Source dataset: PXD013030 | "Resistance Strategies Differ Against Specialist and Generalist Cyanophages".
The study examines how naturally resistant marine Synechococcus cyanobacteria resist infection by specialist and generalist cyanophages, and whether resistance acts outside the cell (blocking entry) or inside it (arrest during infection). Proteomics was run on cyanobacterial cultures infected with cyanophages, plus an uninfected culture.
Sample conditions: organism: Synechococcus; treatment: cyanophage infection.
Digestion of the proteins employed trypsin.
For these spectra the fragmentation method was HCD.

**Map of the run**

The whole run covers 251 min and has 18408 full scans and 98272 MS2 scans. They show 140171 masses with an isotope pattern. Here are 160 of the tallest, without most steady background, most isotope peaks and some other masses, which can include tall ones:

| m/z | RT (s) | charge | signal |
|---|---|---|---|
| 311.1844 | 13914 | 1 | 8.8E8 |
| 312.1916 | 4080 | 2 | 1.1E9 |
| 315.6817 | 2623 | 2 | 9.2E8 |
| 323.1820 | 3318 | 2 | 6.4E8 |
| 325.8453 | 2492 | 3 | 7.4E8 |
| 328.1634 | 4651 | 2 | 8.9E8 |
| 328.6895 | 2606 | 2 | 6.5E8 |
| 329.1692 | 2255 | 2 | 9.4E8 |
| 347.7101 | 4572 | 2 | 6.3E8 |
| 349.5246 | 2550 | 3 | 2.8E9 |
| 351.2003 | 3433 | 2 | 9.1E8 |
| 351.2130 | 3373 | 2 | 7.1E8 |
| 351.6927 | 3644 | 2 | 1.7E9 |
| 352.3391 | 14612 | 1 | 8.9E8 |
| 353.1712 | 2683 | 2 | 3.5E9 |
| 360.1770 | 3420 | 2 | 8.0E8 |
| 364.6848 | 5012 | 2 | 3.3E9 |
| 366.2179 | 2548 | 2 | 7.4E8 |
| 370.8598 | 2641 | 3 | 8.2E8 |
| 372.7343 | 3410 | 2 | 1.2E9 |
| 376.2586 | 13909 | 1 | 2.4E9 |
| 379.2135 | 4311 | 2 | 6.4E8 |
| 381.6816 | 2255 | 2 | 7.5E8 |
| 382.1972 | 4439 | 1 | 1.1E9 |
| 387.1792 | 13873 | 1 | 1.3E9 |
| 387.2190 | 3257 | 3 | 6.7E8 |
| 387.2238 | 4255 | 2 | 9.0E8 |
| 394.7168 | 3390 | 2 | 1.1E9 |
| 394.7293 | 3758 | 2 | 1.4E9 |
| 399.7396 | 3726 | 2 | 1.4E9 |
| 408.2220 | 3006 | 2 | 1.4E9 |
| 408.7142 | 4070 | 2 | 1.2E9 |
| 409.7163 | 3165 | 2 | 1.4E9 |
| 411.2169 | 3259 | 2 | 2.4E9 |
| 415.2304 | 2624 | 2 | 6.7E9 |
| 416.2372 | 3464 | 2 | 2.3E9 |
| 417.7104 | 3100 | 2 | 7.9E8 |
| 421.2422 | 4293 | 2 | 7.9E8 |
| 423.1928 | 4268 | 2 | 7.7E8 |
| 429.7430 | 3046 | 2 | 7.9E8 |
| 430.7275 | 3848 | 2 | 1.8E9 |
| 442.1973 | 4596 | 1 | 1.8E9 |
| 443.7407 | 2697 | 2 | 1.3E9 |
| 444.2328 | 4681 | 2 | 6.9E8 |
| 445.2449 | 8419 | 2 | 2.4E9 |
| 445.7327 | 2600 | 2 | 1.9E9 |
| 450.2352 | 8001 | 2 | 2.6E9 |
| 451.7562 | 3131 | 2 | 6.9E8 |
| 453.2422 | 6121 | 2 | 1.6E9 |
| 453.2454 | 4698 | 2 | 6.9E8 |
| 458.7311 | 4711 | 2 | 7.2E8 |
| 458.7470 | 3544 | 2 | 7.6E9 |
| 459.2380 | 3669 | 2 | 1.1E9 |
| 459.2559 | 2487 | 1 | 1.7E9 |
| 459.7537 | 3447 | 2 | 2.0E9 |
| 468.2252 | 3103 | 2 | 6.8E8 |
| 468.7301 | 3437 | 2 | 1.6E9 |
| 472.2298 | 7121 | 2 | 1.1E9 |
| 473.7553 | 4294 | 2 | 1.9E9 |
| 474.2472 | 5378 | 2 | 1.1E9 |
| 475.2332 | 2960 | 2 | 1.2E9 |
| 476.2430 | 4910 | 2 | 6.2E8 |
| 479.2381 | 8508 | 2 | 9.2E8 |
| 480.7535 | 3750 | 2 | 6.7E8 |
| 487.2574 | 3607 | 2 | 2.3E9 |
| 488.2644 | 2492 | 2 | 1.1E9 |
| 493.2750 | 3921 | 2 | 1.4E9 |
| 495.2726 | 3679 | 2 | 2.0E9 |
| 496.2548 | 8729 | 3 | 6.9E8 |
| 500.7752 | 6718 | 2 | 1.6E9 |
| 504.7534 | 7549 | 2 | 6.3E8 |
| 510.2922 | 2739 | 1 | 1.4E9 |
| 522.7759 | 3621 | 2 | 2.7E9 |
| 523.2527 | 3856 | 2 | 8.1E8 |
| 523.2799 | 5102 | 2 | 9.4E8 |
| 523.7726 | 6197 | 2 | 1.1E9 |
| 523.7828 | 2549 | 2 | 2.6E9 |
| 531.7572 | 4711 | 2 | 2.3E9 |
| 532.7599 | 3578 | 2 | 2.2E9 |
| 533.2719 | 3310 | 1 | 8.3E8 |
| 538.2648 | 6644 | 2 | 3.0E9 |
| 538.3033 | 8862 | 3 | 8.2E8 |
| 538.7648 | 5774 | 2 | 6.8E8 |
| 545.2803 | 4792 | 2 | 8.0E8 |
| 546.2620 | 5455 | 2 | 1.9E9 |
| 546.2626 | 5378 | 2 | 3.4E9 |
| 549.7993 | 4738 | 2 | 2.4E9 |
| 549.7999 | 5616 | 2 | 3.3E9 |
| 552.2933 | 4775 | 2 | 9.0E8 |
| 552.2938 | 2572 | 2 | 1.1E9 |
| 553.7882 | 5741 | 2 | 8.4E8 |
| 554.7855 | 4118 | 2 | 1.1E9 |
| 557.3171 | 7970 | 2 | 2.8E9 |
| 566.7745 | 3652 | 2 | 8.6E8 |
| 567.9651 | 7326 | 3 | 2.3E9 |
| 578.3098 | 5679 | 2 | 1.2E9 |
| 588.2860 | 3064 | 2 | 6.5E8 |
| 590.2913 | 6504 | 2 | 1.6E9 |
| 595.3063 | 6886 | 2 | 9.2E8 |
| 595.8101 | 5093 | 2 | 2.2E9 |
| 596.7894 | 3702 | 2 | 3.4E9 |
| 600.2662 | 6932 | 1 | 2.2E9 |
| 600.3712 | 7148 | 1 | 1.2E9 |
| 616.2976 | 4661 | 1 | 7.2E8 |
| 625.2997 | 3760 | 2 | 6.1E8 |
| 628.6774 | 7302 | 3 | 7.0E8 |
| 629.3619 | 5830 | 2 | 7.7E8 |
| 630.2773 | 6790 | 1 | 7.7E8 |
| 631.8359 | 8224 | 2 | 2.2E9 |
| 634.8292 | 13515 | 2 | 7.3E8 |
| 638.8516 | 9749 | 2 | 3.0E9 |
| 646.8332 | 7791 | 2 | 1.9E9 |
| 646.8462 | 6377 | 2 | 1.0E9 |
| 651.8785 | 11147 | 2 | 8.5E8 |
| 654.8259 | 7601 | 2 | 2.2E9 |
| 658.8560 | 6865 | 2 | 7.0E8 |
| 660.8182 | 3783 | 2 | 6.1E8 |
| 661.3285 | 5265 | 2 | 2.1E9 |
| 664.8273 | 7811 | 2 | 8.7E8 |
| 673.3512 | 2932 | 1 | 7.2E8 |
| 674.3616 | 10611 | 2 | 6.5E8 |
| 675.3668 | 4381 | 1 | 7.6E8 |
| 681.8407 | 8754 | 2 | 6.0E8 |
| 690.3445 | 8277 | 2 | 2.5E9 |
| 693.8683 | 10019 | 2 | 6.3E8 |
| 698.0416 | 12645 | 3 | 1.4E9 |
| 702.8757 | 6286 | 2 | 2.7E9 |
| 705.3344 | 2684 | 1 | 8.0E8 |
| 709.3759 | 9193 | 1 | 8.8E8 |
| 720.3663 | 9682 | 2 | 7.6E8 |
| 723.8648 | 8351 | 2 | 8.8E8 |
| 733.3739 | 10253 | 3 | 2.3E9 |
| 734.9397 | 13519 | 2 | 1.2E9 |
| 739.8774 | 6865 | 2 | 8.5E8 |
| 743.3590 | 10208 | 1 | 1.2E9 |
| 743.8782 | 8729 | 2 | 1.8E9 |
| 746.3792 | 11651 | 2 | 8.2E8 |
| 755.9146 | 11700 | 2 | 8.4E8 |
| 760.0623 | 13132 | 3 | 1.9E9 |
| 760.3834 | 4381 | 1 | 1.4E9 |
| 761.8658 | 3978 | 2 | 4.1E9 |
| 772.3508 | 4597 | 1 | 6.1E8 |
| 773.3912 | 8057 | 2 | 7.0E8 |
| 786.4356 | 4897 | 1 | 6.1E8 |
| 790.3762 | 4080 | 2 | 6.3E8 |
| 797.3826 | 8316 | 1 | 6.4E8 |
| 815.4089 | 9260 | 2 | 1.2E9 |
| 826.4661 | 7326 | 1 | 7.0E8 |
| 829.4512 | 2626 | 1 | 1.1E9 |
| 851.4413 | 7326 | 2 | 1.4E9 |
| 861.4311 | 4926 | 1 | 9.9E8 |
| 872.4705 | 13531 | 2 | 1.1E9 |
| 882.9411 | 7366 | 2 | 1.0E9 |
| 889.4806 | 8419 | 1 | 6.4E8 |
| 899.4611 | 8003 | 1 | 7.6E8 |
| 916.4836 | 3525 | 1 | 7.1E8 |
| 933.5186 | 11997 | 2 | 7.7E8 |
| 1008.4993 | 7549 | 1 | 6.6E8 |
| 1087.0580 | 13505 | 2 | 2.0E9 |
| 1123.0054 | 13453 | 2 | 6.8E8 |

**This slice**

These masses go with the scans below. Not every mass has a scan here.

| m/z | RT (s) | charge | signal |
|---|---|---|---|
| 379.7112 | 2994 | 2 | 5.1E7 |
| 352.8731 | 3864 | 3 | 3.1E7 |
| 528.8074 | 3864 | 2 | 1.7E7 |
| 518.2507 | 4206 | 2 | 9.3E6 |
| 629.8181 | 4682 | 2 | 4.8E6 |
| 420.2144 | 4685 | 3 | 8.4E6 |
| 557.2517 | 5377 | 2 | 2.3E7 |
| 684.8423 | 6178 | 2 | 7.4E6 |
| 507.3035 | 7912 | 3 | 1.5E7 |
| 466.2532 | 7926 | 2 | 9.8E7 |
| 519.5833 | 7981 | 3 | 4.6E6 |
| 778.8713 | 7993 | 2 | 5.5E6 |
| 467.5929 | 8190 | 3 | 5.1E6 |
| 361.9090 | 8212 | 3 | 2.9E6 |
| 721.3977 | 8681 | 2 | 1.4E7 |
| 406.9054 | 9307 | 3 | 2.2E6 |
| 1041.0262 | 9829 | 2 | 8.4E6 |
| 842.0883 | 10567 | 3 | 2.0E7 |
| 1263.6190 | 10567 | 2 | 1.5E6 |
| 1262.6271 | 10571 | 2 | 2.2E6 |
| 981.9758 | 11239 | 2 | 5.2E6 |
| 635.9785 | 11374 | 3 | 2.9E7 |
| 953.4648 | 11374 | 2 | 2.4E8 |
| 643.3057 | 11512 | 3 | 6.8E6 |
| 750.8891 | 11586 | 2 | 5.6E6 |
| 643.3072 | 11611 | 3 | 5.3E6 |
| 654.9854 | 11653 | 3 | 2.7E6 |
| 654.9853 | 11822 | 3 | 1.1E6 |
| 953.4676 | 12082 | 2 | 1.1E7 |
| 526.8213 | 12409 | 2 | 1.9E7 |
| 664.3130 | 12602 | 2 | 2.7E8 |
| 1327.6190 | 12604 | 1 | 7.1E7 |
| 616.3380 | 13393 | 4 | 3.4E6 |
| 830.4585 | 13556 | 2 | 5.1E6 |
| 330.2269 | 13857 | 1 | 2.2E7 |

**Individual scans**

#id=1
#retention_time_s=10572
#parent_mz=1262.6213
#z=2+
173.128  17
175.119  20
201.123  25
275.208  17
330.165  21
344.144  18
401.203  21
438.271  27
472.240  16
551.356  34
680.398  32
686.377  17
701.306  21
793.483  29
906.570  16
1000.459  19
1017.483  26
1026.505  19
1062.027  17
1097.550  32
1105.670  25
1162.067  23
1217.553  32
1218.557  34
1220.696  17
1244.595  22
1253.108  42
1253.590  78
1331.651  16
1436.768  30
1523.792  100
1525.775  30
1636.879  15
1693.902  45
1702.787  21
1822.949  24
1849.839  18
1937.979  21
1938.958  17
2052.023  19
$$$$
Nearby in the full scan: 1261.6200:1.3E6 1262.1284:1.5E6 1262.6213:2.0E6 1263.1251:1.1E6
Best hit: SIDAANEEGISSEDQALLELYKK selected as M+1
Posterior probability: 90%
Assigned peaks: y2 +KK 275.208, y3 +Y 438.271, y4 +L 551.356, y5 +E 680.398, y6 +L 793.483, y7 +L 906.570, y9 +QA 1105.670, y10 +D 1220.696, y12 +SE 1436.768, y13 +S 1523.792, y14 +I 1636.879, y15 +G 1693.902, y16 +E 1822.949, y21^2 1162.067, b2 +SI 201.123, b7 701.306, b10 +EGI 1000.459, a2 173.128, p-18^2 1253.108

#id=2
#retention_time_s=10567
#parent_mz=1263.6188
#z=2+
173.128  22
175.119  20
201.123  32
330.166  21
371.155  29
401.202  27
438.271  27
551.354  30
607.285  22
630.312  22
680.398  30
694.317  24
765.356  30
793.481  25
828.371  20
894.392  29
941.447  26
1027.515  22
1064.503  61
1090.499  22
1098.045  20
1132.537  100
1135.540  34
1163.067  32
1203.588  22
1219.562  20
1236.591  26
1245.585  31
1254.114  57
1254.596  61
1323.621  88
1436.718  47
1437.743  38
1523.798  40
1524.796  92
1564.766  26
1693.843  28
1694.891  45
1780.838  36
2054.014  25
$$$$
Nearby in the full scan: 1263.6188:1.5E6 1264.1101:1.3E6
Best hit: SIDAANEEGISSEDQ(deam)ALLELYKK selected as M+2
Posterior probability: 85%
Assigned peaks: y3 +YKK 438.271, y4 +L 551.354, y5 +E 680.398, y6 +L 793.481, y12 1437.743, y15 +GIS 1694.891, b2 +SI 201.123, a2 173.128, p-17^2 1254.114

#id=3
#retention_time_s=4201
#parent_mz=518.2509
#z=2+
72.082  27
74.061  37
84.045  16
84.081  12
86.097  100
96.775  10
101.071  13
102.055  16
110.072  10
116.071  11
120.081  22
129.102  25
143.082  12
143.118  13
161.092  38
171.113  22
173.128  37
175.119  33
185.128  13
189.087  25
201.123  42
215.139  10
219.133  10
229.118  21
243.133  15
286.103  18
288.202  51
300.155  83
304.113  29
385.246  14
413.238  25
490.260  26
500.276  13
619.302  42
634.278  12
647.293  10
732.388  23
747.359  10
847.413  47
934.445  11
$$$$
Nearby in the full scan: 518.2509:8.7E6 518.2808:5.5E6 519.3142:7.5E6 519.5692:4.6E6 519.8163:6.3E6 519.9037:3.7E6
Best hit: TSDLEDISR
Posterior probability: 99%
Assigned peaks: y1 +R 175.119, y4 +DIS 490.260, y5 +E 619.302, y6 +L 732.388, y7 +D 847.413, y8 +S 934.445, b2 +TS 189.087, b3 +D 304.113, b3-18 286.103, a1 74.061, a2 161.092, int. IS-28 173.128, int. IS 201.123, int. LE-28 215.139, int. DL 229.118, int. LE 243.133, E-18 immonium 84.045, L/I immonium 86.097, E immonium 102.055

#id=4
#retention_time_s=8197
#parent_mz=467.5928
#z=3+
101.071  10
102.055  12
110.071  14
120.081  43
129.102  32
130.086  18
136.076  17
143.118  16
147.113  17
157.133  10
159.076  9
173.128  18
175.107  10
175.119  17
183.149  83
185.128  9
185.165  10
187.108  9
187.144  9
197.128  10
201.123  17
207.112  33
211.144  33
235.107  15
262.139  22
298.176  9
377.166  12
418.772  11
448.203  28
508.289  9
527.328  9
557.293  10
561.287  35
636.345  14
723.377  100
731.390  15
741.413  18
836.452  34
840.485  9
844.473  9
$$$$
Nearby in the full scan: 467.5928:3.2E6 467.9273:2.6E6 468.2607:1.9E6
Best hit: VDDKVIAVLADDK
Posterior probability: 99%
Assigned peaks: y1 +K 147.113, y2 +D 262.139, y3 +D 377.166, y4 +A 448.203, y5 +L 561.287, y7 +AV 731.390, y8 +I 844.473, b5 557.293, b7 +IA 741.413, b8 +V 840.485, y1-18 129.102, y1-17 130.086, a2 187.108

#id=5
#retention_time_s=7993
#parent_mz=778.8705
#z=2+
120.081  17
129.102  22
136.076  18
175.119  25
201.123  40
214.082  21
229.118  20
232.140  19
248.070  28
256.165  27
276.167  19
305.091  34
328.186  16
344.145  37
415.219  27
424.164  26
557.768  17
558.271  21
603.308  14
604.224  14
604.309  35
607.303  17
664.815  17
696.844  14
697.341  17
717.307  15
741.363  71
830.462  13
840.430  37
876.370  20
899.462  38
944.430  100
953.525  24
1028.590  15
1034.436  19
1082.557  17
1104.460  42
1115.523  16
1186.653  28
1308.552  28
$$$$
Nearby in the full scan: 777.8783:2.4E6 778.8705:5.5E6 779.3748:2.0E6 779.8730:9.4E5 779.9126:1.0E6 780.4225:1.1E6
Best hit: DLDMELVHAQETR
Posterior probability: 99%
Assigned peaks: y1 +R 175.119, y2 +T 276.167, y5 +AQE 604.309, y6 +H 741.363, y7 +V 840.430, y9 +EL 1082.557, y10^2 +M 607.303, y11^2 +D 664.815, b2 +DL 229.118, b3 +D 344.145, b5 +ME 604.224, b6 +L 717.307, a2 201.123

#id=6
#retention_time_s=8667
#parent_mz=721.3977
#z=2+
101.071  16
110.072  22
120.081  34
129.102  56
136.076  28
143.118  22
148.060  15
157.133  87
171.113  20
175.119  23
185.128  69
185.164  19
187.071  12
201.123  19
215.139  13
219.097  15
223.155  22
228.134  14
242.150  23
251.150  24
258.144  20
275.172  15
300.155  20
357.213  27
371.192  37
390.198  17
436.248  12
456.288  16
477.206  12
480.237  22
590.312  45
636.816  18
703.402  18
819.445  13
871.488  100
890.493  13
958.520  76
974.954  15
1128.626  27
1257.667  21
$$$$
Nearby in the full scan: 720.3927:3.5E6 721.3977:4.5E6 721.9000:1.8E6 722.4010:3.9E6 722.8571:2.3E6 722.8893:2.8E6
Best hit: AIEGLSPAISIDQK
Posterior probability: 99%
Assigned peaks: y2 +QK 275.172, y3 +D 390.198, y5 +SI 590.312, y6 +I 703.402, y8 +PA 871.488, y8^2 436.248, y9 +S 958.520, y11 +GL 1128.626, y12 +E 1257.667, b2 +AI 185.128, b4 +EG 371.192, y1-18 129.102, y2-17 258.144, a2 157.133, int. GL-28 143.118, int. GL 171.113, int. EG 187.071, int. LS 201.123, int. IEG 300.155, Q immonium 101.071

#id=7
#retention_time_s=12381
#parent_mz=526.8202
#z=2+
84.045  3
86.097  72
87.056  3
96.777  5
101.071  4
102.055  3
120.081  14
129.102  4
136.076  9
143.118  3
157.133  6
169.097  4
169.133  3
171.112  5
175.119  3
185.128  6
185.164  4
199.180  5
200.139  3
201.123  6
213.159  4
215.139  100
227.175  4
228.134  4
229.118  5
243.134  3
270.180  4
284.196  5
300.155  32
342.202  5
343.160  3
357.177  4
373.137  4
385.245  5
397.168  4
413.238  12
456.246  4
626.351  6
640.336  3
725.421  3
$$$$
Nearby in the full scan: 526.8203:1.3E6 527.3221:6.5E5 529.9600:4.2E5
Best hit: IGLVQDLVPV
Posterior probability: 40%
Assigned peaks: y2 +PV 215.139, b2 +IG 171.112, b3 +L 284.196, b6 +VQD 626.351, a2 143.118, int. LV-28 185.164, int. VQ-28 200.139, int. DL-28 201.123, int. LV 213.159, int. VQ 228.134, int. DL 229.118, int. GLV 270.180, int. VQD 343.160, int. QDL 357.177, int. LVQD 456.246, Q-17 immonium 84.045, L/I immonium 86.097, Q immonium 101.071

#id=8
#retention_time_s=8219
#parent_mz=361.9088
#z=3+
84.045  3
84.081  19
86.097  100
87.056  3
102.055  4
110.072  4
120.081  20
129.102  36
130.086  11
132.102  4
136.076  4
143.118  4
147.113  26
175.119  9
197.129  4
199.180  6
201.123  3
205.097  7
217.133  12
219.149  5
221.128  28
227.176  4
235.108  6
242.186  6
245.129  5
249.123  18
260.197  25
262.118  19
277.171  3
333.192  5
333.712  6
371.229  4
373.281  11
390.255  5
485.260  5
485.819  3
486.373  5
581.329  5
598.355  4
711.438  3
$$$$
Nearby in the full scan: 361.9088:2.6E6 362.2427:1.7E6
Best hit: LKELNLILK
Posterior probability: 99%
Assigned peaks: y1 +K 147.113, y2 +L 260.197, y3 +I 373.281, y8^2 485.819, b2 +LK 242.186, b3 +E 371.229, b5 +LN 598.355, b6 +L 711.438, y1-18 129.102, y1-17 130.086, b5-17 581.329, int. LI-28 199.180, int. LI 227.176, E-18 immonium 84.045, K-17 immonium 84.081, L/I immonium 86.097, N immonium 87.056, E immonium 102.055

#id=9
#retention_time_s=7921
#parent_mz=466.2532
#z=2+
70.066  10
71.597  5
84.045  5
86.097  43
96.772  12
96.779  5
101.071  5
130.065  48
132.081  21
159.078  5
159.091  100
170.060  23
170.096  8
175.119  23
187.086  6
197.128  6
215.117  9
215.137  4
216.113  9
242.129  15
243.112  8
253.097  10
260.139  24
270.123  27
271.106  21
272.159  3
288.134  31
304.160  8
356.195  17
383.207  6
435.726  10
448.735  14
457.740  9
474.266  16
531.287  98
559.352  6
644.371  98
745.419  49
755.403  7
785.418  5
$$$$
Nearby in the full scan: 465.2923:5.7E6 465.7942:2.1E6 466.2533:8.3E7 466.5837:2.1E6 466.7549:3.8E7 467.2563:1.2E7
Best hit: WTIGGIER
Posterior probability: 50%
Lower-ranked matches: WTLGGIER (confidence 50%)
Leucine and isoleucine cannot be told apart here.
Assigned peaks (top candidate): y1 +R 175.119, y2 +E 304.160, y4 +GI 474.266, y5 +G 531.287, y6 +I 644.371, y7 +T 745.419, b2 +WT 288.134, b2-18 270.123, b3-18 383.207, a2 260.139, p-17^2 457.740, int. TI-18 197.128, int. TI 215.137, int. TIG 272.159, E-18 immonium 84.045, L/I immonium 86.097, W immonium 159.091

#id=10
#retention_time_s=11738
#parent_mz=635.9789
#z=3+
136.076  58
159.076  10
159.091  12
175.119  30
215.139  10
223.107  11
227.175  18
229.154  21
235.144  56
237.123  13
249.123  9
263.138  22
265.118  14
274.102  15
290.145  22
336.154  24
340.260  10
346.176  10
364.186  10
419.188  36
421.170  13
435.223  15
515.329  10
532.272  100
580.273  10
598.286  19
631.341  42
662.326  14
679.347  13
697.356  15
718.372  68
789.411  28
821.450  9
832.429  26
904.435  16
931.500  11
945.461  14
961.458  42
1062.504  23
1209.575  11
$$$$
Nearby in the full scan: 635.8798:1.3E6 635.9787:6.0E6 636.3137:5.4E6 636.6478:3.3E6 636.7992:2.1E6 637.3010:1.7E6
Best hit: YVTYAVFTGDASILDDR
Posterior probability: 99%
Assigned peaks: y1 +R 175.119, y2 +D 290.145, y5 +ILD 631.341, y6 +S 718.372, y7 +A 789.411, y8 +D 904.435, y9 +G 961.458, y10 +T 1062.504, y11 +F 1209.575, b2 +YV 263.138, b3 +T 364.186, b5 +YA 598.286, b6 +V 697.356, b8 +FT 945.461, b3-18 346.176, b5-18 580.273, b6-18 679.347, a2 235.144, int. TG 159.076, int. IL 227.175, int. TY-28 237.123, int. FT 249.123, int. TY 265.118, int. TGD 274.102, int. TYA 336.154, int. FTGD 421.170, int. VTYA 435.223, Y immonium 136.076

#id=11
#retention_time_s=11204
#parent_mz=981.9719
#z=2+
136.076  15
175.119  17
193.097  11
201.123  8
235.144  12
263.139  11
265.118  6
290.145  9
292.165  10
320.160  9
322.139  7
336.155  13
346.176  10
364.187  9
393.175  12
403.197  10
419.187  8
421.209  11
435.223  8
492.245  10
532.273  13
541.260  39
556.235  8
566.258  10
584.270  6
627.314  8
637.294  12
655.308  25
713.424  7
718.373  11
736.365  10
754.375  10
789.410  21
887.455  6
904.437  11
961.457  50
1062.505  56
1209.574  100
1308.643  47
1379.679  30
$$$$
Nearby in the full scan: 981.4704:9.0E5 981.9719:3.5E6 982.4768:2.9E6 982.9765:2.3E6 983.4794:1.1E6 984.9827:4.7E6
Compared with scan 10, this peptide measures about 57.01 Da heavier. The peaks in common include that scan's y1, y2, y6, y7, y8, y9, y10 and y11. Moved by the same mass: scan 10's b2 to 320.160, b3 to 421.209, b5 to 655.308, b6 to 754.375.
Best hit: (cam)-YVTYAVFTGDASILDDR
Posterior probability: 50%
Assigned peaks: y1 +R 175.119, y2 +D 290.145, y6 718.373, y7 +A 789.410, y8 +D 904.437, y9 +G 961.457, y10 +T 1062.505, y11 +F 1209.574, y12 +V 1308.643, y13 +A 1379.679, b2 +(cam)-YV 320.160, b3 +T 421.209, b4 +Y 584.270, b5 +A 655.308, b6 +V 754.375, b3-18 403.197, b4-18 566.258, b5-18 637.294, b6-18 736.365, a1 193.097, a2 292.165, a5 627.314, int. VT 201.123, int. TY 265.118, int. TYA 336.155, int. VTY-18 346.176, int. VTY 364.187, int. VTYA 435.223, Y immonium 136.076

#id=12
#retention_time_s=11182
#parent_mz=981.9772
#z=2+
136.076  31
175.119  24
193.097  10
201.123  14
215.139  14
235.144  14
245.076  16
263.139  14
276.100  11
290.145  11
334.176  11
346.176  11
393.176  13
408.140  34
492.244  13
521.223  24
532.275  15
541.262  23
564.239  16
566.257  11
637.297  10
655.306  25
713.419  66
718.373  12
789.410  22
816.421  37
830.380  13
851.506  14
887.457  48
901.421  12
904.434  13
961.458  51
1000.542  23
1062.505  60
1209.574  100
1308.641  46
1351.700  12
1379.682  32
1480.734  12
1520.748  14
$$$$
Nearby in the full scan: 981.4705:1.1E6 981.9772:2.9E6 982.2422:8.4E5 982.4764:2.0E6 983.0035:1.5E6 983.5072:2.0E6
Best hit: no peptide assigned

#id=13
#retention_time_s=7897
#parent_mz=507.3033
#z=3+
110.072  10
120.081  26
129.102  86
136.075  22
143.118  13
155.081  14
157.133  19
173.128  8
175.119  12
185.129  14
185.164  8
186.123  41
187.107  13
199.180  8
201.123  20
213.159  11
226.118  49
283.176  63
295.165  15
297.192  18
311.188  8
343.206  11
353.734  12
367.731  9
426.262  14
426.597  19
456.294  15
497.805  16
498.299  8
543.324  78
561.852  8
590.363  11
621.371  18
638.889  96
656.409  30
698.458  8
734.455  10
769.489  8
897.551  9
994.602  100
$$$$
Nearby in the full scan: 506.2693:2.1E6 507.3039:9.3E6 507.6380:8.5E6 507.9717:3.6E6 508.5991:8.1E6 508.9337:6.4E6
Best hit: GSVPGKPGALLSIRPA
Posterior probability: 99%
Assigned peaks: y2 +PA 187.107, y3 +R 343.206, y4 +I 456.294, y5 +S 543.324, y6 +L 656.409, y7 +L 769.489, y9 +GA 897.551, y10 +P 994.602, y10^2 497.805, y11^2 +K 561.852, y12^2 +G 590.363, y13^2 +P 638.889, y13^3 426.262, b3-18 226.118, int. PG 155.081, int. AL-28 157.133, int. LS-28 173.128, int. AL 185.129, int. GK 186.123, int. LS 201.123, int. PGK 283.176, y13^3 iso1 426.597

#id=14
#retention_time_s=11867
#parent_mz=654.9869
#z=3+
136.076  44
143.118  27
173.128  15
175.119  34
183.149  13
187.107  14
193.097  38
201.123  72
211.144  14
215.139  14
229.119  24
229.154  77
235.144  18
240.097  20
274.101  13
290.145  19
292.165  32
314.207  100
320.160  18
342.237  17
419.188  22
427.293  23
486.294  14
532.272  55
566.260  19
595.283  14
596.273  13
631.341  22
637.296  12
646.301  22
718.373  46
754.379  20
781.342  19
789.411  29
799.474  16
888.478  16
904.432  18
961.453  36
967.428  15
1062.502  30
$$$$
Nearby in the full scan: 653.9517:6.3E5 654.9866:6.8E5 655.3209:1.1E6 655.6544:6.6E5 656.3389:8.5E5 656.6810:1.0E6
Against scan 10, this peptide measures about 57.02 Da heavier. The peaks in common include that scan's y1, y2, y5, y6, y7, y8, y9 and y10. Shifted by that mass: scan 10's b2 to 320.160, b6 to 754.379.
Best hit: (cam)-YVTYAVFTGDASILDDR
Posterior probability: 60%
Assigned peaks: y1 +R 175.119, y2 +D 290.145, y5 +ILD 631.341, y6 +S 718.373, y7 +A 789.411, y8 +D 904.432, y9 +G 961.453, y10 +T 1062.502, b2 +(cam)-YV 320.160, b6 754.379, b4-18 566.260, b5-18 637.296, a1 193.097, a2 292.165, int. VT-28 173.128, int. VT 201.123, int. LD 229.119, int. TGD 274.101, int. SIL 314.207, Y immonium 136.076

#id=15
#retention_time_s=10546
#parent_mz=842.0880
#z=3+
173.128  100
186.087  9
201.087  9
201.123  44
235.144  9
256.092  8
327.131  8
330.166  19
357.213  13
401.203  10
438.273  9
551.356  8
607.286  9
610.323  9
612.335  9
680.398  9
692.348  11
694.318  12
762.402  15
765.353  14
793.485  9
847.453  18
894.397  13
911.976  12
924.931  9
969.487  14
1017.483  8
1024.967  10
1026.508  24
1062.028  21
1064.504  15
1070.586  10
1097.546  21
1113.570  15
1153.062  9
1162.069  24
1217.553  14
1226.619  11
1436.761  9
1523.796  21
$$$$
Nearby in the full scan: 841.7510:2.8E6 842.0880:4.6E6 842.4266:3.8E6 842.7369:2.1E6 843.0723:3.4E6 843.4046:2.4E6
Best hit: SIDAANEEGISSEDQALLELYKK selected as M+1
Posterior probability: 90%
Assigned peaks: y3 +YKK 438.273, y4 +L 551.356, y5 +E 680.398, y6 +L 793.485, y12 1436.761, y13 +S 1523.796, y13^2 762.402, y15^2 +GI 847.453, y16^2 +E 911.976, y21^2 1162.069, b2 +SI 201.123, y21-18^2 1153.062, a2 173.128, int. AN 186.087

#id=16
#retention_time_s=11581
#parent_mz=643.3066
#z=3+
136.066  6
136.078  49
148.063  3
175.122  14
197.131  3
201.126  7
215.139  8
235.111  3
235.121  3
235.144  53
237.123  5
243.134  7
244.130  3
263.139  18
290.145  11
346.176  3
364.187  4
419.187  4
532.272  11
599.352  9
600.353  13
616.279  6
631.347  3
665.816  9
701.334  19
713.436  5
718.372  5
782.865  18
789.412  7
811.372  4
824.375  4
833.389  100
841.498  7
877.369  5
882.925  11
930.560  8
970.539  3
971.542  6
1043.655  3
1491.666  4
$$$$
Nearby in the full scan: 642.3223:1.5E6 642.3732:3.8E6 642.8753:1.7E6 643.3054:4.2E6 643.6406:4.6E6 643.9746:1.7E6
Against scan 10, the neutral mass is about 21.98 Da heavier. Recurring here: scan 10's b2, b3, y2, y6 and y7.
Best hit: YVTYAVFTGDASILDDR with a sodium ion in place of a proton (+21.982 Da) (unlocalised)
Posterior probability: 90%
Assigned peaks: y2 +DR 290.145, y6 718.372, y7 +A 789.412, y11^2 616.279, y12^2 +V 665.816, y13^2 +A 701.334, y14^2 +Y 782.865, y15^2 +T 833.389, y16^2 +V 882.925, b2 +YV 263.139, b3 +T 364.187, b3-18 346.176, a2 235.144, Y immonium 136.078

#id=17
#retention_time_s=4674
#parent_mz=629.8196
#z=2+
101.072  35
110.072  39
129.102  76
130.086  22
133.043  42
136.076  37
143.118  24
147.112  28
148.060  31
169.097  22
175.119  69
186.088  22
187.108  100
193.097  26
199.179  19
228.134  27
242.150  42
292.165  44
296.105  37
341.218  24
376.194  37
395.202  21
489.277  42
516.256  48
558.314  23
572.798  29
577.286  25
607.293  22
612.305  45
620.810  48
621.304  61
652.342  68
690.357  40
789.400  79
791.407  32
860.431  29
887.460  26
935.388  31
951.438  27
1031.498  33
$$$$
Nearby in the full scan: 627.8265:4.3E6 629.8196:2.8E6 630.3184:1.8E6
Best hit: GGLGNAHYLSNR
Posterior probability: 99%
Assigned peaks: y1 +R 175.119, y3 +SN 376.194, y4 +L 489.277, y5 +Y 652.342, y6 +H 789.400, y6^2 395.202, y7 +A 860.431, y9 +GN 1031.498, y9^2 516.256, y10^2 +L 572.798, b3 +GGL 228.134, b7 607.293, p-18^2 620.810, p-17^2 621.304, int. NA 186.088, H immonium 110.072, Y immonium 136.076

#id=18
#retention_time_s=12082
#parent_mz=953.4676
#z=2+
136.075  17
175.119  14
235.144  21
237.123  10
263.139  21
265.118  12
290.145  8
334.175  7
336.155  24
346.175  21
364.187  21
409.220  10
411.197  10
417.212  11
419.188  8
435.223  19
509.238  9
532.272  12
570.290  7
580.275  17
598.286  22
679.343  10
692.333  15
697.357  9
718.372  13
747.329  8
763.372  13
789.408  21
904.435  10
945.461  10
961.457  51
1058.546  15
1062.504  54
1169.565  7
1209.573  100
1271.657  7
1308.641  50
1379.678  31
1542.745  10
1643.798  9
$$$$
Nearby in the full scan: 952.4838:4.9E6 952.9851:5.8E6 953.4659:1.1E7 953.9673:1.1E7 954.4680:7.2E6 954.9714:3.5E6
The same neutral mass as scan 10, in a different charge state, but 6 min later. Shared peaks include scan 10's y1, y2, y6, y7, y8, y9, y10 and y11.
Best hit: YVTYAVFTGDASILDDR
Posterior probability: 99%
Assigned peaks: y1 +R 175.119, y2 +D 290.145, y6 718.372, y7 +A 789.408, y8 +D 904.435, y9 +G 961.457, y10 +T 1062.504, y11 +F 1209.573, y12 +V 1308.641, y13 +A 1379.678, y14 +Y 1542.745, y15 +T 1643.798, b2 +YV 263.139, b3 +T 364.187, b5 +YA 598.286, b6 +V 697.357, b8 +FT 945.461, b3-18 346.175, b4-18 509.238, b5-18 580.275, b6-18 679.343, a2 235.144, a5 570.290, int. TY-28 237.123, int. TY 265.118, int. YAV 334.175, int. TYA 336.155, int. VTYA 435.223, Y immonium 136.075

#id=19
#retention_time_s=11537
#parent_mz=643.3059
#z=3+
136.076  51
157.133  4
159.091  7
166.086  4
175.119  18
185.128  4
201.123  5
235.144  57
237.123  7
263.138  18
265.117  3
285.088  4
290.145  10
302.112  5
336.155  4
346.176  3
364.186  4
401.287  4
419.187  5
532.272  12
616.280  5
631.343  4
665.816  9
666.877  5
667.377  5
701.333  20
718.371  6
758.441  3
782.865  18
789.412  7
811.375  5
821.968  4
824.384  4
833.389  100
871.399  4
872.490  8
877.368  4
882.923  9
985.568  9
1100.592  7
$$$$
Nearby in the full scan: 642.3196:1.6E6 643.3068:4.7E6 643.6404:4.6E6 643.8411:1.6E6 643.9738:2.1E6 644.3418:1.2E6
Same precursor as scan 16. Shared peaks include that scan's y6, y7, y11^2, y12^2, y13^2, y14^2, y15^2 and y16^2.
Best hit: YVTYAVFTGDASILDDR and a sodium ion in place of a proton (+21.982 Da), position not fixed by the fragments
Posterior probability: 90%
Assigned peaks: y1 +R 175.119, y2 +D 290.145, y5 +ILD 631.343, y6 +S 718.371, y7 +A 789.412, y11^2 616.280, y12^2 +V 665.816, y13^2 +A 701.333, y14^2 +Y 782.865, y15^2 +T 833.389, y16^2 +V 882.923, b2 +YV 263.138, b3 +T 364.186, y15-18^2 824.384, b3-18 346.176, a2 235.144, int. VT 201.123, int. TY-28 237.123, int. TY 265.117, int. TYA 336.155, Y immonium 136.076

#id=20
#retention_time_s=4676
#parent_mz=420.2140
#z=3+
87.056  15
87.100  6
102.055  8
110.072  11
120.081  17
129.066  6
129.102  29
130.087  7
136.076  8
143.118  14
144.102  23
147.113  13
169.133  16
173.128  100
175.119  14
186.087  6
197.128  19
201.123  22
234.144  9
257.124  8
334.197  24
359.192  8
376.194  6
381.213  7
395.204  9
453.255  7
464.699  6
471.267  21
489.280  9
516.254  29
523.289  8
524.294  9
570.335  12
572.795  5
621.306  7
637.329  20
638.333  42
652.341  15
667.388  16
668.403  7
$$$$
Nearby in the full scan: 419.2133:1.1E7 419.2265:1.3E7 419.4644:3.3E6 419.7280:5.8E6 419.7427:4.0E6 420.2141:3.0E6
The same neutral mass as scan 17, in a different charge state and at about the same time. The peaks in common include that scan's y1, y3, y4, y5, y6^2, y9^2 and y10^2.
Best hit: GGLGNAHYLSNR
Posterior probability: 99%
Assigned peaks: y1 +R 175.119, y3 +SN 376.194, y4 +L 489.280, y5 +Y 652.341, y6^2 +H 395.204, y9^2 +GNA 516.254, y10^2 +L 572.795, y4-18 471.267, a2 87.056, H immonium 110.072, Y immonium 136.076

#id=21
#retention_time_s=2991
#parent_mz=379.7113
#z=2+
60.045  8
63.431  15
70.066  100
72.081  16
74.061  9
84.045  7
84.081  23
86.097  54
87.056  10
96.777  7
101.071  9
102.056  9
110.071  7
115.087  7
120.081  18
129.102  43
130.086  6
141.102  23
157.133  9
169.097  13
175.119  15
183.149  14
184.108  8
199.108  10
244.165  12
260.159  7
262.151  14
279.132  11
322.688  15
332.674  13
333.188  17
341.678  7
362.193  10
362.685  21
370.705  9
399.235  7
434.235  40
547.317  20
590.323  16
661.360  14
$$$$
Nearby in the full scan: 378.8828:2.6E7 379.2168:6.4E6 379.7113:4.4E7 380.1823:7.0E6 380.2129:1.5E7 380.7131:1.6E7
Best hit: NPITASR
Posterior probability: 99%
Assigned peaks: y1 +R 175.119, y2 +S 262.151, y3 +A 333.188, y4 +T 434.235, y5 +I 547.317, y6^2 +P 322.688, a1 87.056, a2 184.108, p-18^2 370.705, S immonium 60.045, P immonium 70.066, T immonium 74.061, L/I immonium 86.097

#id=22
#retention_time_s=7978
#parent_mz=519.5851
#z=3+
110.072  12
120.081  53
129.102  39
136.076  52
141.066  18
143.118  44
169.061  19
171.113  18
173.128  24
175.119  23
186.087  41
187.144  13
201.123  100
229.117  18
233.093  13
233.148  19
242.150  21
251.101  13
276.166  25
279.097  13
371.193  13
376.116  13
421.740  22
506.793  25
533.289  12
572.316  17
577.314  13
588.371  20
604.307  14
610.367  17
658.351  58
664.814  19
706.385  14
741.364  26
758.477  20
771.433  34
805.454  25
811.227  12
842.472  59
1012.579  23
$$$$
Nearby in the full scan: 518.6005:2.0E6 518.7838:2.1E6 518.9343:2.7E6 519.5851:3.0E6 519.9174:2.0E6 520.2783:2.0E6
Same neutral mass as scan 5, at another charge and at about the same time. Shared peaks include scan 5's b2, y1, y2, y5, y6 and y11^2.
Best hit: DLDMELVHAQETR
Posterior probability: 90%
Assigned peaks: y1 +R 175.119, y2 +T 276.166, y5 +AQE 604.307, y6 +H 741.364, y6^2 371.193, y11^2 664.814, b2 +DL 229.117, a2 201.123, int. DME 376.116, H immonium 110.072

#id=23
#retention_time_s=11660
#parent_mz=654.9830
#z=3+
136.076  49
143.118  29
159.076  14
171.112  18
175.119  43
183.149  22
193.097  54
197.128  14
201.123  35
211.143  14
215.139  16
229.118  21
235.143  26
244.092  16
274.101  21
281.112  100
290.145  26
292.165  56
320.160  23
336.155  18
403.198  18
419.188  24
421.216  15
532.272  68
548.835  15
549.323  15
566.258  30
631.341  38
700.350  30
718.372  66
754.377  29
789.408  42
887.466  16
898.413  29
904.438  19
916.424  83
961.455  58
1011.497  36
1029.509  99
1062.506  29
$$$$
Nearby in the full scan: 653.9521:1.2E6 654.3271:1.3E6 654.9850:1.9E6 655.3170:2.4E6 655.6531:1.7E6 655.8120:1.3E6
Relative to scan 18, this peptide measures about 57.01 Da heavier. Recurring here: that scan's y1, y2, y6, y7, y8, y9 and y10. Moved by the same mass: that scan's b6 to 754.377.
Best hit: (cam)-YVTYAVFTGDASILDDR
Posterior probability: 70%
Assigned peaks: y1 +R 175.119, y2 +D 290.145, y5 +ILD 631.341, y6 +S 718.372, y7 +A 789.408, y8 +D 904.438, y9 +G 961.455, y10 +T 1062.506, b2 +(cam)-YV 320.160, b6 754.377, b3-18 403.198, b4-18 566.258, a1 193.097, a2 292.165, int. AV-28 143.118, int. TG 159.076, int. AV 171.112, int. VT 201.123, int. LD 229.118, int. GDA 244.092, int. TGD 274.101, int. TYA 336.155, Y immonium 136.076

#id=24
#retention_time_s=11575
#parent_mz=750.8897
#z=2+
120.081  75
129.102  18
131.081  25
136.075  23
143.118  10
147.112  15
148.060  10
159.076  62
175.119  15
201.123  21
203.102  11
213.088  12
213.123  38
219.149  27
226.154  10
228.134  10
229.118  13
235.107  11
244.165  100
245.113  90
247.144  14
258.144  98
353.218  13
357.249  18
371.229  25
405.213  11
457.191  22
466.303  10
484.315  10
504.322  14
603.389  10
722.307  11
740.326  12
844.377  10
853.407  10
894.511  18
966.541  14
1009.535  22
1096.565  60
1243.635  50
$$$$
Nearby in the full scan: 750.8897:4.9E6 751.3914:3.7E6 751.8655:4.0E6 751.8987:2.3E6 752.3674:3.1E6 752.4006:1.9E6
Best hit: SAVFSDGSFVFIPK
Posterior probability: 99%
Assigned peaks: y1 +K 147.112, y2 +P 244.165, y3 +I 357.249, y4 +F 504.322, y5 +V 603.389, y8 +GSF 894.511, y9 +D 1009.535, y10 +S 1096.565, y11 +F 1243.635, b2 +SA 159.076, b3 +V 258.144, b4 +F 405.213, y1-18 129.102, y2-18 226.154, a2 131.081, int. VF-28 219.149, int. FS 235.107, int. VF 247.144, F immonium 120.081

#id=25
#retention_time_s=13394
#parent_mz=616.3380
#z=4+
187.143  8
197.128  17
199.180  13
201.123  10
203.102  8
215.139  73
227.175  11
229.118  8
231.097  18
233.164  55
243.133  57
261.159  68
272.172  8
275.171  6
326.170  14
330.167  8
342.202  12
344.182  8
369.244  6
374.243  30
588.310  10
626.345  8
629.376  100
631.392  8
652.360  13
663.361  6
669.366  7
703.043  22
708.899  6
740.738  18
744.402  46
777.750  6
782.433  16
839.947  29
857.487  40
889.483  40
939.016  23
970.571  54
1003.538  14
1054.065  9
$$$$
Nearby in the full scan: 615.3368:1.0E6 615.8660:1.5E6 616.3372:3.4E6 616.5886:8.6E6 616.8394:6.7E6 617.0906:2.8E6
Best hit: LELTEVVDFLKNPDRFTAVGAK
Posterior probability: 99%
Assigned peaks: y3 +GAK 275.171, y4 +V 374.243, y11^2 588.310, y12^2 +K 652.360, y13^2 +L 708.899, y14^2 +F 782.433, y15^2 +D 839.947, y16^2 +V 889.483, y17^2 +V 939.016, y17^3 626.345, y18^2 +E 1003.538, y18^3 669.366, y19^2 +T 1054.065, y19^3 703.043, y20^3 +L 740.738, b2 +LE 243.133, y2-17 201.123, a2 215.139, int. TE-28 203.102, int. EV 229.118, int. TE 231.097, int. ELT-18 326.170, int. TEV 330.167, int. ELT 344.182
Looks chimeric with: FLLLDPIFPR/2 at m/z 615.87, with b2 261.159, y2 272.172, y5 629.376, y6 744.402, y7 857.487, y8 970.571

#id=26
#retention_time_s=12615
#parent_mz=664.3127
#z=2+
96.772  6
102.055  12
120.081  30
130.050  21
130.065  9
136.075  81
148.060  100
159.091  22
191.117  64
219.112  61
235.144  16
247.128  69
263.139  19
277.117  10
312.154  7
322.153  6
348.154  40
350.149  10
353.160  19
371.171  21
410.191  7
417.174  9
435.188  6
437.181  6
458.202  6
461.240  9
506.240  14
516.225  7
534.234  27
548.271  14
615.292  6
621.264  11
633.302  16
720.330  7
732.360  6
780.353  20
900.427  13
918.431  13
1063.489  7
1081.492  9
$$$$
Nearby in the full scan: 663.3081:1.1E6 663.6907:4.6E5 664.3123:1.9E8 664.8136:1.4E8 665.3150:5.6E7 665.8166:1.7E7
Best hit: TFDLAPSWYVE
Posterior probability: 95%
Assigned peaks: y1 +E 148.060, y2 +V 247.128, y3 +Y 410.191, y6 +PSW 780.353, b5 548.271, b7 +PS 732.360, b8 +W 918.431, b9 +Y 1081.492, y1-18 130.050, b8-18 900.427, b9-18 1063.489, int. YV-28 235.144, int. YV 263.139, int. WY-28 322.153, int. WY 350.149, int. PSW-18 353.160, int. PSW 371.171, int. SWY 437.181, int. PSWY 534.234, int. PSWYV 633.302, E immonium 102.055, F immonium 120.081, Y immonium 136.075, W immonium 159.091

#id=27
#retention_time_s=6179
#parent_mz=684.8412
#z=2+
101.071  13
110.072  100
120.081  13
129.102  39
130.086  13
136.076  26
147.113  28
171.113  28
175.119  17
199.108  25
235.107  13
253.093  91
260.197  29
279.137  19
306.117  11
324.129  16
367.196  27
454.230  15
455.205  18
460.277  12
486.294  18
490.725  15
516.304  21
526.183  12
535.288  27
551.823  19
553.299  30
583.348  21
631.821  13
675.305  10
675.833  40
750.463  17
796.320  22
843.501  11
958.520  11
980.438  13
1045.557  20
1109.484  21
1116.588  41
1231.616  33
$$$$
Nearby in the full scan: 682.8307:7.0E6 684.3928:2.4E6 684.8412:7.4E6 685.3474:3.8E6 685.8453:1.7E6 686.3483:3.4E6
Best hit: HDASDAAQLAELK
Posterior probability: 99%
Assigned peaks: y1 +K 147.113, y2 +L 260.197, y4 +AE 460.277, y9 958.520, y10 +S 1045.557, y11 +A 1116.588, y12 +D 1231.616, b2 +HD 253.093, b3 +A 324.129, b5 +SD 526.183, b8 +AAQ 796.320, b9^2 +L 455.205, b10 +A 980.438, b10^2 490.725, b11 +E 1109.484, y1-18 129.102, y1-17 130.086, b3-18 306.117, p-18^2 675.833, Q immonium 101.071, H immonium 110.072

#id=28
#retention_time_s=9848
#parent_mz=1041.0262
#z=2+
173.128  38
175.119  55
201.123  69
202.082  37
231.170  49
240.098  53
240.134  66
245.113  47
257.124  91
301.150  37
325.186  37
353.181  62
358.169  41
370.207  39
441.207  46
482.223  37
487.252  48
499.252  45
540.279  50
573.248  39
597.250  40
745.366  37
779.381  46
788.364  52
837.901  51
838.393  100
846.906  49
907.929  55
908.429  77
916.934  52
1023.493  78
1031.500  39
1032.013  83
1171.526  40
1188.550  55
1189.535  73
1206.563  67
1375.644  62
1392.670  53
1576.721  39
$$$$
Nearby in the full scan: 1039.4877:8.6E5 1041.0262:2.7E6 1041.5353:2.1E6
Best hit: QQIEDYDKSVSVSNVGTVL
Posterior probability: 90%
Assigned peaks: y2 +VL 231.170, b2 +QQ 257.124, b3 +I 370.207, b4 +E 499.252, b10 1206.563, b12 +SV 1392.670, b15^2 +SNV 846.906, b2-17 240.098, b3-17 353.181, b4-17 482.223, b5-17 597.250, b10-18 1188.550, b10-17 1189.535, b12-17 1375.644, b14-17 1576.721, b14-18^2 788.364, b15-18^2 837.901, b15-17^2 838.393, b17-18^2 916.934, p-18^2 1032.013, int. TV-28 173.128, int. TV 201.123, int. SN 202.082, int. VSN 301.150

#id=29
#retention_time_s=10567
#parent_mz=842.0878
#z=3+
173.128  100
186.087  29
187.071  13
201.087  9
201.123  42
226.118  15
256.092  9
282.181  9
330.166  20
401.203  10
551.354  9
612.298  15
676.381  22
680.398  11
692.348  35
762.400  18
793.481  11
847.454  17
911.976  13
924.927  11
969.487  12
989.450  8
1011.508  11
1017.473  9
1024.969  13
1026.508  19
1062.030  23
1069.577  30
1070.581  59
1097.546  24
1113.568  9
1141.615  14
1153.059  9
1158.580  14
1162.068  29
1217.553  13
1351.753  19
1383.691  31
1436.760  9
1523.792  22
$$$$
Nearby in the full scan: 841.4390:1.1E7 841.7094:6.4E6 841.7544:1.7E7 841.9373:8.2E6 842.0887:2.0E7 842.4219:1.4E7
Best hit: SIDAANEEGISSEDQALLELYKK selected as M+1
Posterior probability: 90%
Assigned peaks: y4 551.354, y5 +E 680.398, y6 +L 793.481, y12 1436.760, y13 +S 1523.792, y13^2 762.400, y15^2 +GI 847.454, y16^2 +E 911.976, y21^2 1162.068, b2 +SI 201.123, y21-18^2 1153.059, a2 173.128

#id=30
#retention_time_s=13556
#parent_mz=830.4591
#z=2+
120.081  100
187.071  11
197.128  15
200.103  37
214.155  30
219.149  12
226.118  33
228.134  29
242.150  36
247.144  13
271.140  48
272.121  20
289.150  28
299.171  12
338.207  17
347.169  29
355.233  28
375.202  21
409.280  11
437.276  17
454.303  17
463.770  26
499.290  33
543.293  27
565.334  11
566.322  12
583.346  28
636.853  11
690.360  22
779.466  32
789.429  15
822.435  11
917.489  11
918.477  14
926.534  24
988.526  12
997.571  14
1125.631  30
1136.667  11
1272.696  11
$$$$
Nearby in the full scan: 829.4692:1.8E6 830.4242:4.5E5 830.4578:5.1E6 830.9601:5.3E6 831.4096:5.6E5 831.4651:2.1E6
Best hit: QILVEPVFAQFVQAA
Posterior probability: 99%
Assigned peaks: y3 +QAA 289.150, b2 +QI 242.150, b3 +L 355.233, b4 +V 454.303, b5 +E 583.346, b7 +PV 779.466, b8 +F 926.534, b9 +A 997.571, b10 +Q 1125.631, b11 +F 1272.696, y3-18 271.140, y3-17 272.121, b3-17 338.207, b4-17 437.276, b5-18 565.334, b5-17 566.322, a2 214.155, int. PV 197.128, int. AQ 200.103, int. VF-28 219.149, int. VQ 228.134, int. VF 247.144, int. VQA 299.171, int. FAQ 347.169, int. QFV 375.202, int. PVFAQ 543.293, int. PVFAQF 690.360, F immonium 120.081

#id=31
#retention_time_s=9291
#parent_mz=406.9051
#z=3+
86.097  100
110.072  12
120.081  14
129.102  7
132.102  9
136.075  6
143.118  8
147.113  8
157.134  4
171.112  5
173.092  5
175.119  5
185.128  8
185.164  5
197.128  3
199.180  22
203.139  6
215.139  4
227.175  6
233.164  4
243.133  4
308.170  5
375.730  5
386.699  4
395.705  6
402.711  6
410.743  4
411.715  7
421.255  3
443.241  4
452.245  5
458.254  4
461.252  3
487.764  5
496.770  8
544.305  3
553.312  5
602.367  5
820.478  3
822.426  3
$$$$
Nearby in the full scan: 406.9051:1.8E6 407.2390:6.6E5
Best hit: LIAVHLMHTAL
Posterior probability: 50%
Lower-ranked matches: LLAVHLMHTAL (confidence 50%)
Leucine and isoleucine cannot be told apart here.
Assigned peaks (top candidate): y1 +L 132.102, y2 +A 203.139, y7 822.426, y7^2 411.715, y8^2 +V 461.252, y9^2 +A 496.770, y10^2 +I 553.312, b2 +LI 227.175, b10^2 544.305, y2-18 185.128, y7-18^2 402.711, y8-18^2 452.245, y9-18^2 487.764, a2 199.180, int. AV-28 143.118, int. AV 171.112, int. TA 173.092, int. AVH 308.170, int. IAVH 421.255, L/I immonium 86.097, H immonium 110.072

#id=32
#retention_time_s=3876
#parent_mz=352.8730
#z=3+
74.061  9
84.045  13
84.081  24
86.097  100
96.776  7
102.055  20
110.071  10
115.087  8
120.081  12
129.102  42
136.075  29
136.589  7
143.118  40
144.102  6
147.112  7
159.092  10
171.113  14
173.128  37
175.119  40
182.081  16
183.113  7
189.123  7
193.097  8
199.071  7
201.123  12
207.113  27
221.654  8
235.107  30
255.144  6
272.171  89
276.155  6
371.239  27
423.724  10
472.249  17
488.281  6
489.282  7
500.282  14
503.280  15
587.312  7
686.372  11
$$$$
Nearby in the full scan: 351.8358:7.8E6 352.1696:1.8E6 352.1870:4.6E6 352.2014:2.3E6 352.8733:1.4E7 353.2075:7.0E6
Best hit: LKEVSEVPR
Posterior probability: 98%
Assigned peaks: y1 +R 175.119, y2 +P 272.171, y2^2 136.589, y3 +V 371.239, y4 +E 500.282, y5 +S 587.312, b6 686.372, y2-17 255.144, E-18 immonium 84.045, K-17 immonium 84.081, L/I immonium 86.097, E immonium 102.055

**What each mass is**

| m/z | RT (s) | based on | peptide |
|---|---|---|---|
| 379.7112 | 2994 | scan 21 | NPITASR |
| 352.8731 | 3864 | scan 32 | LKEVSEVPR |
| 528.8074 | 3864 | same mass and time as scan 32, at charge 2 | LKEVSEVPR |
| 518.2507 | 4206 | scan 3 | TSDLEDISR |
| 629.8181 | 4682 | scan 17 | GGLGNAHYLSNR |
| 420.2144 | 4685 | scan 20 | GGLGNAHYLSNR |
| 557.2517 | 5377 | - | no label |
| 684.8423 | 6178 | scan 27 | HDASDAAQLAELK |
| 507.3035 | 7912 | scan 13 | GSVPGKPGALLSIRPA |
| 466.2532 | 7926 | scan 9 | WTIGGIER (I or L uncertain) |
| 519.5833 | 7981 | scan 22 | DLDMELVHAQETR |
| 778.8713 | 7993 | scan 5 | DLDMELVHAQETR |
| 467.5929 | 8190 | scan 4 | VDDKVIAVLADDK |
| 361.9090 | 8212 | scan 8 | LKELNLILK |
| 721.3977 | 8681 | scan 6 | AIEGLSPAISIDQK |
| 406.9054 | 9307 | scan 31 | LIAVHLMHTAL (I or L uncertain) |
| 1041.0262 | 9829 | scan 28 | QQIEDYDKSVSVSNVGTVL |
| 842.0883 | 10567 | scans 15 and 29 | SIDAANEEGISSEDQALLELYKK selected as M+1 |
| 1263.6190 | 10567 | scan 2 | SIDAANEEGISSEDQ(deam)ALLELYKK selected as M+2 |
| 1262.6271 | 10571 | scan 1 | SIDAANEEGISSEDQALLELYKK selected as M+1 |
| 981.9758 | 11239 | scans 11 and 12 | (cam)-YVTYAVFTGDASILDDR (uncertain) |
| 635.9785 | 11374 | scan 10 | YVTYAVFTGDASILDDR |
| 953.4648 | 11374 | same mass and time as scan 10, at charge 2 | YVTYAVFTGDASILDDR |
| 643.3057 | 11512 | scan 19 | YVTYAVFTGDASILDDR plus a sodium ion in place of a proton (+21.982 Da), site not determined |
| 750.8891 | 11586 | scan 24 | SAVFSDGSFVFIPK |
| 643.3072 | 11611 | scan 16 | YVTYAVFTGDASILDDR with a sodium ion in place of a proton (+21.982 Da) (unlocalised) |
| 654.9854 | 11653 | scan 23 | (cam)-YVTYAVFTGDASILDDR (uncertain) |
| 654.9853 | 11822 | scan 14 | (cam)-YVTYAVFTGDASILDDR (uncertain) |
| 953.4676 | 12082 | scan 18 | YVTYAVFTGDASILDDR |
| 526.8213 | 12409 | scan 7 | IGLVQDLVPV (only a guess) |
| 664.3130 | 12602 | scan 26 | TFDLAPSWYVE |
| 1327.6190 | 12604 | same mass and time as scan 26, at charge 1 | TFDLAPSWYVE |
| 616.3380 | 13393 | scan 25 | LELTEVVDFLKNPDRFTAVGAK |
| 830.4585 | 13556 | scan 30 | QILVEPVFAQFVQAA |
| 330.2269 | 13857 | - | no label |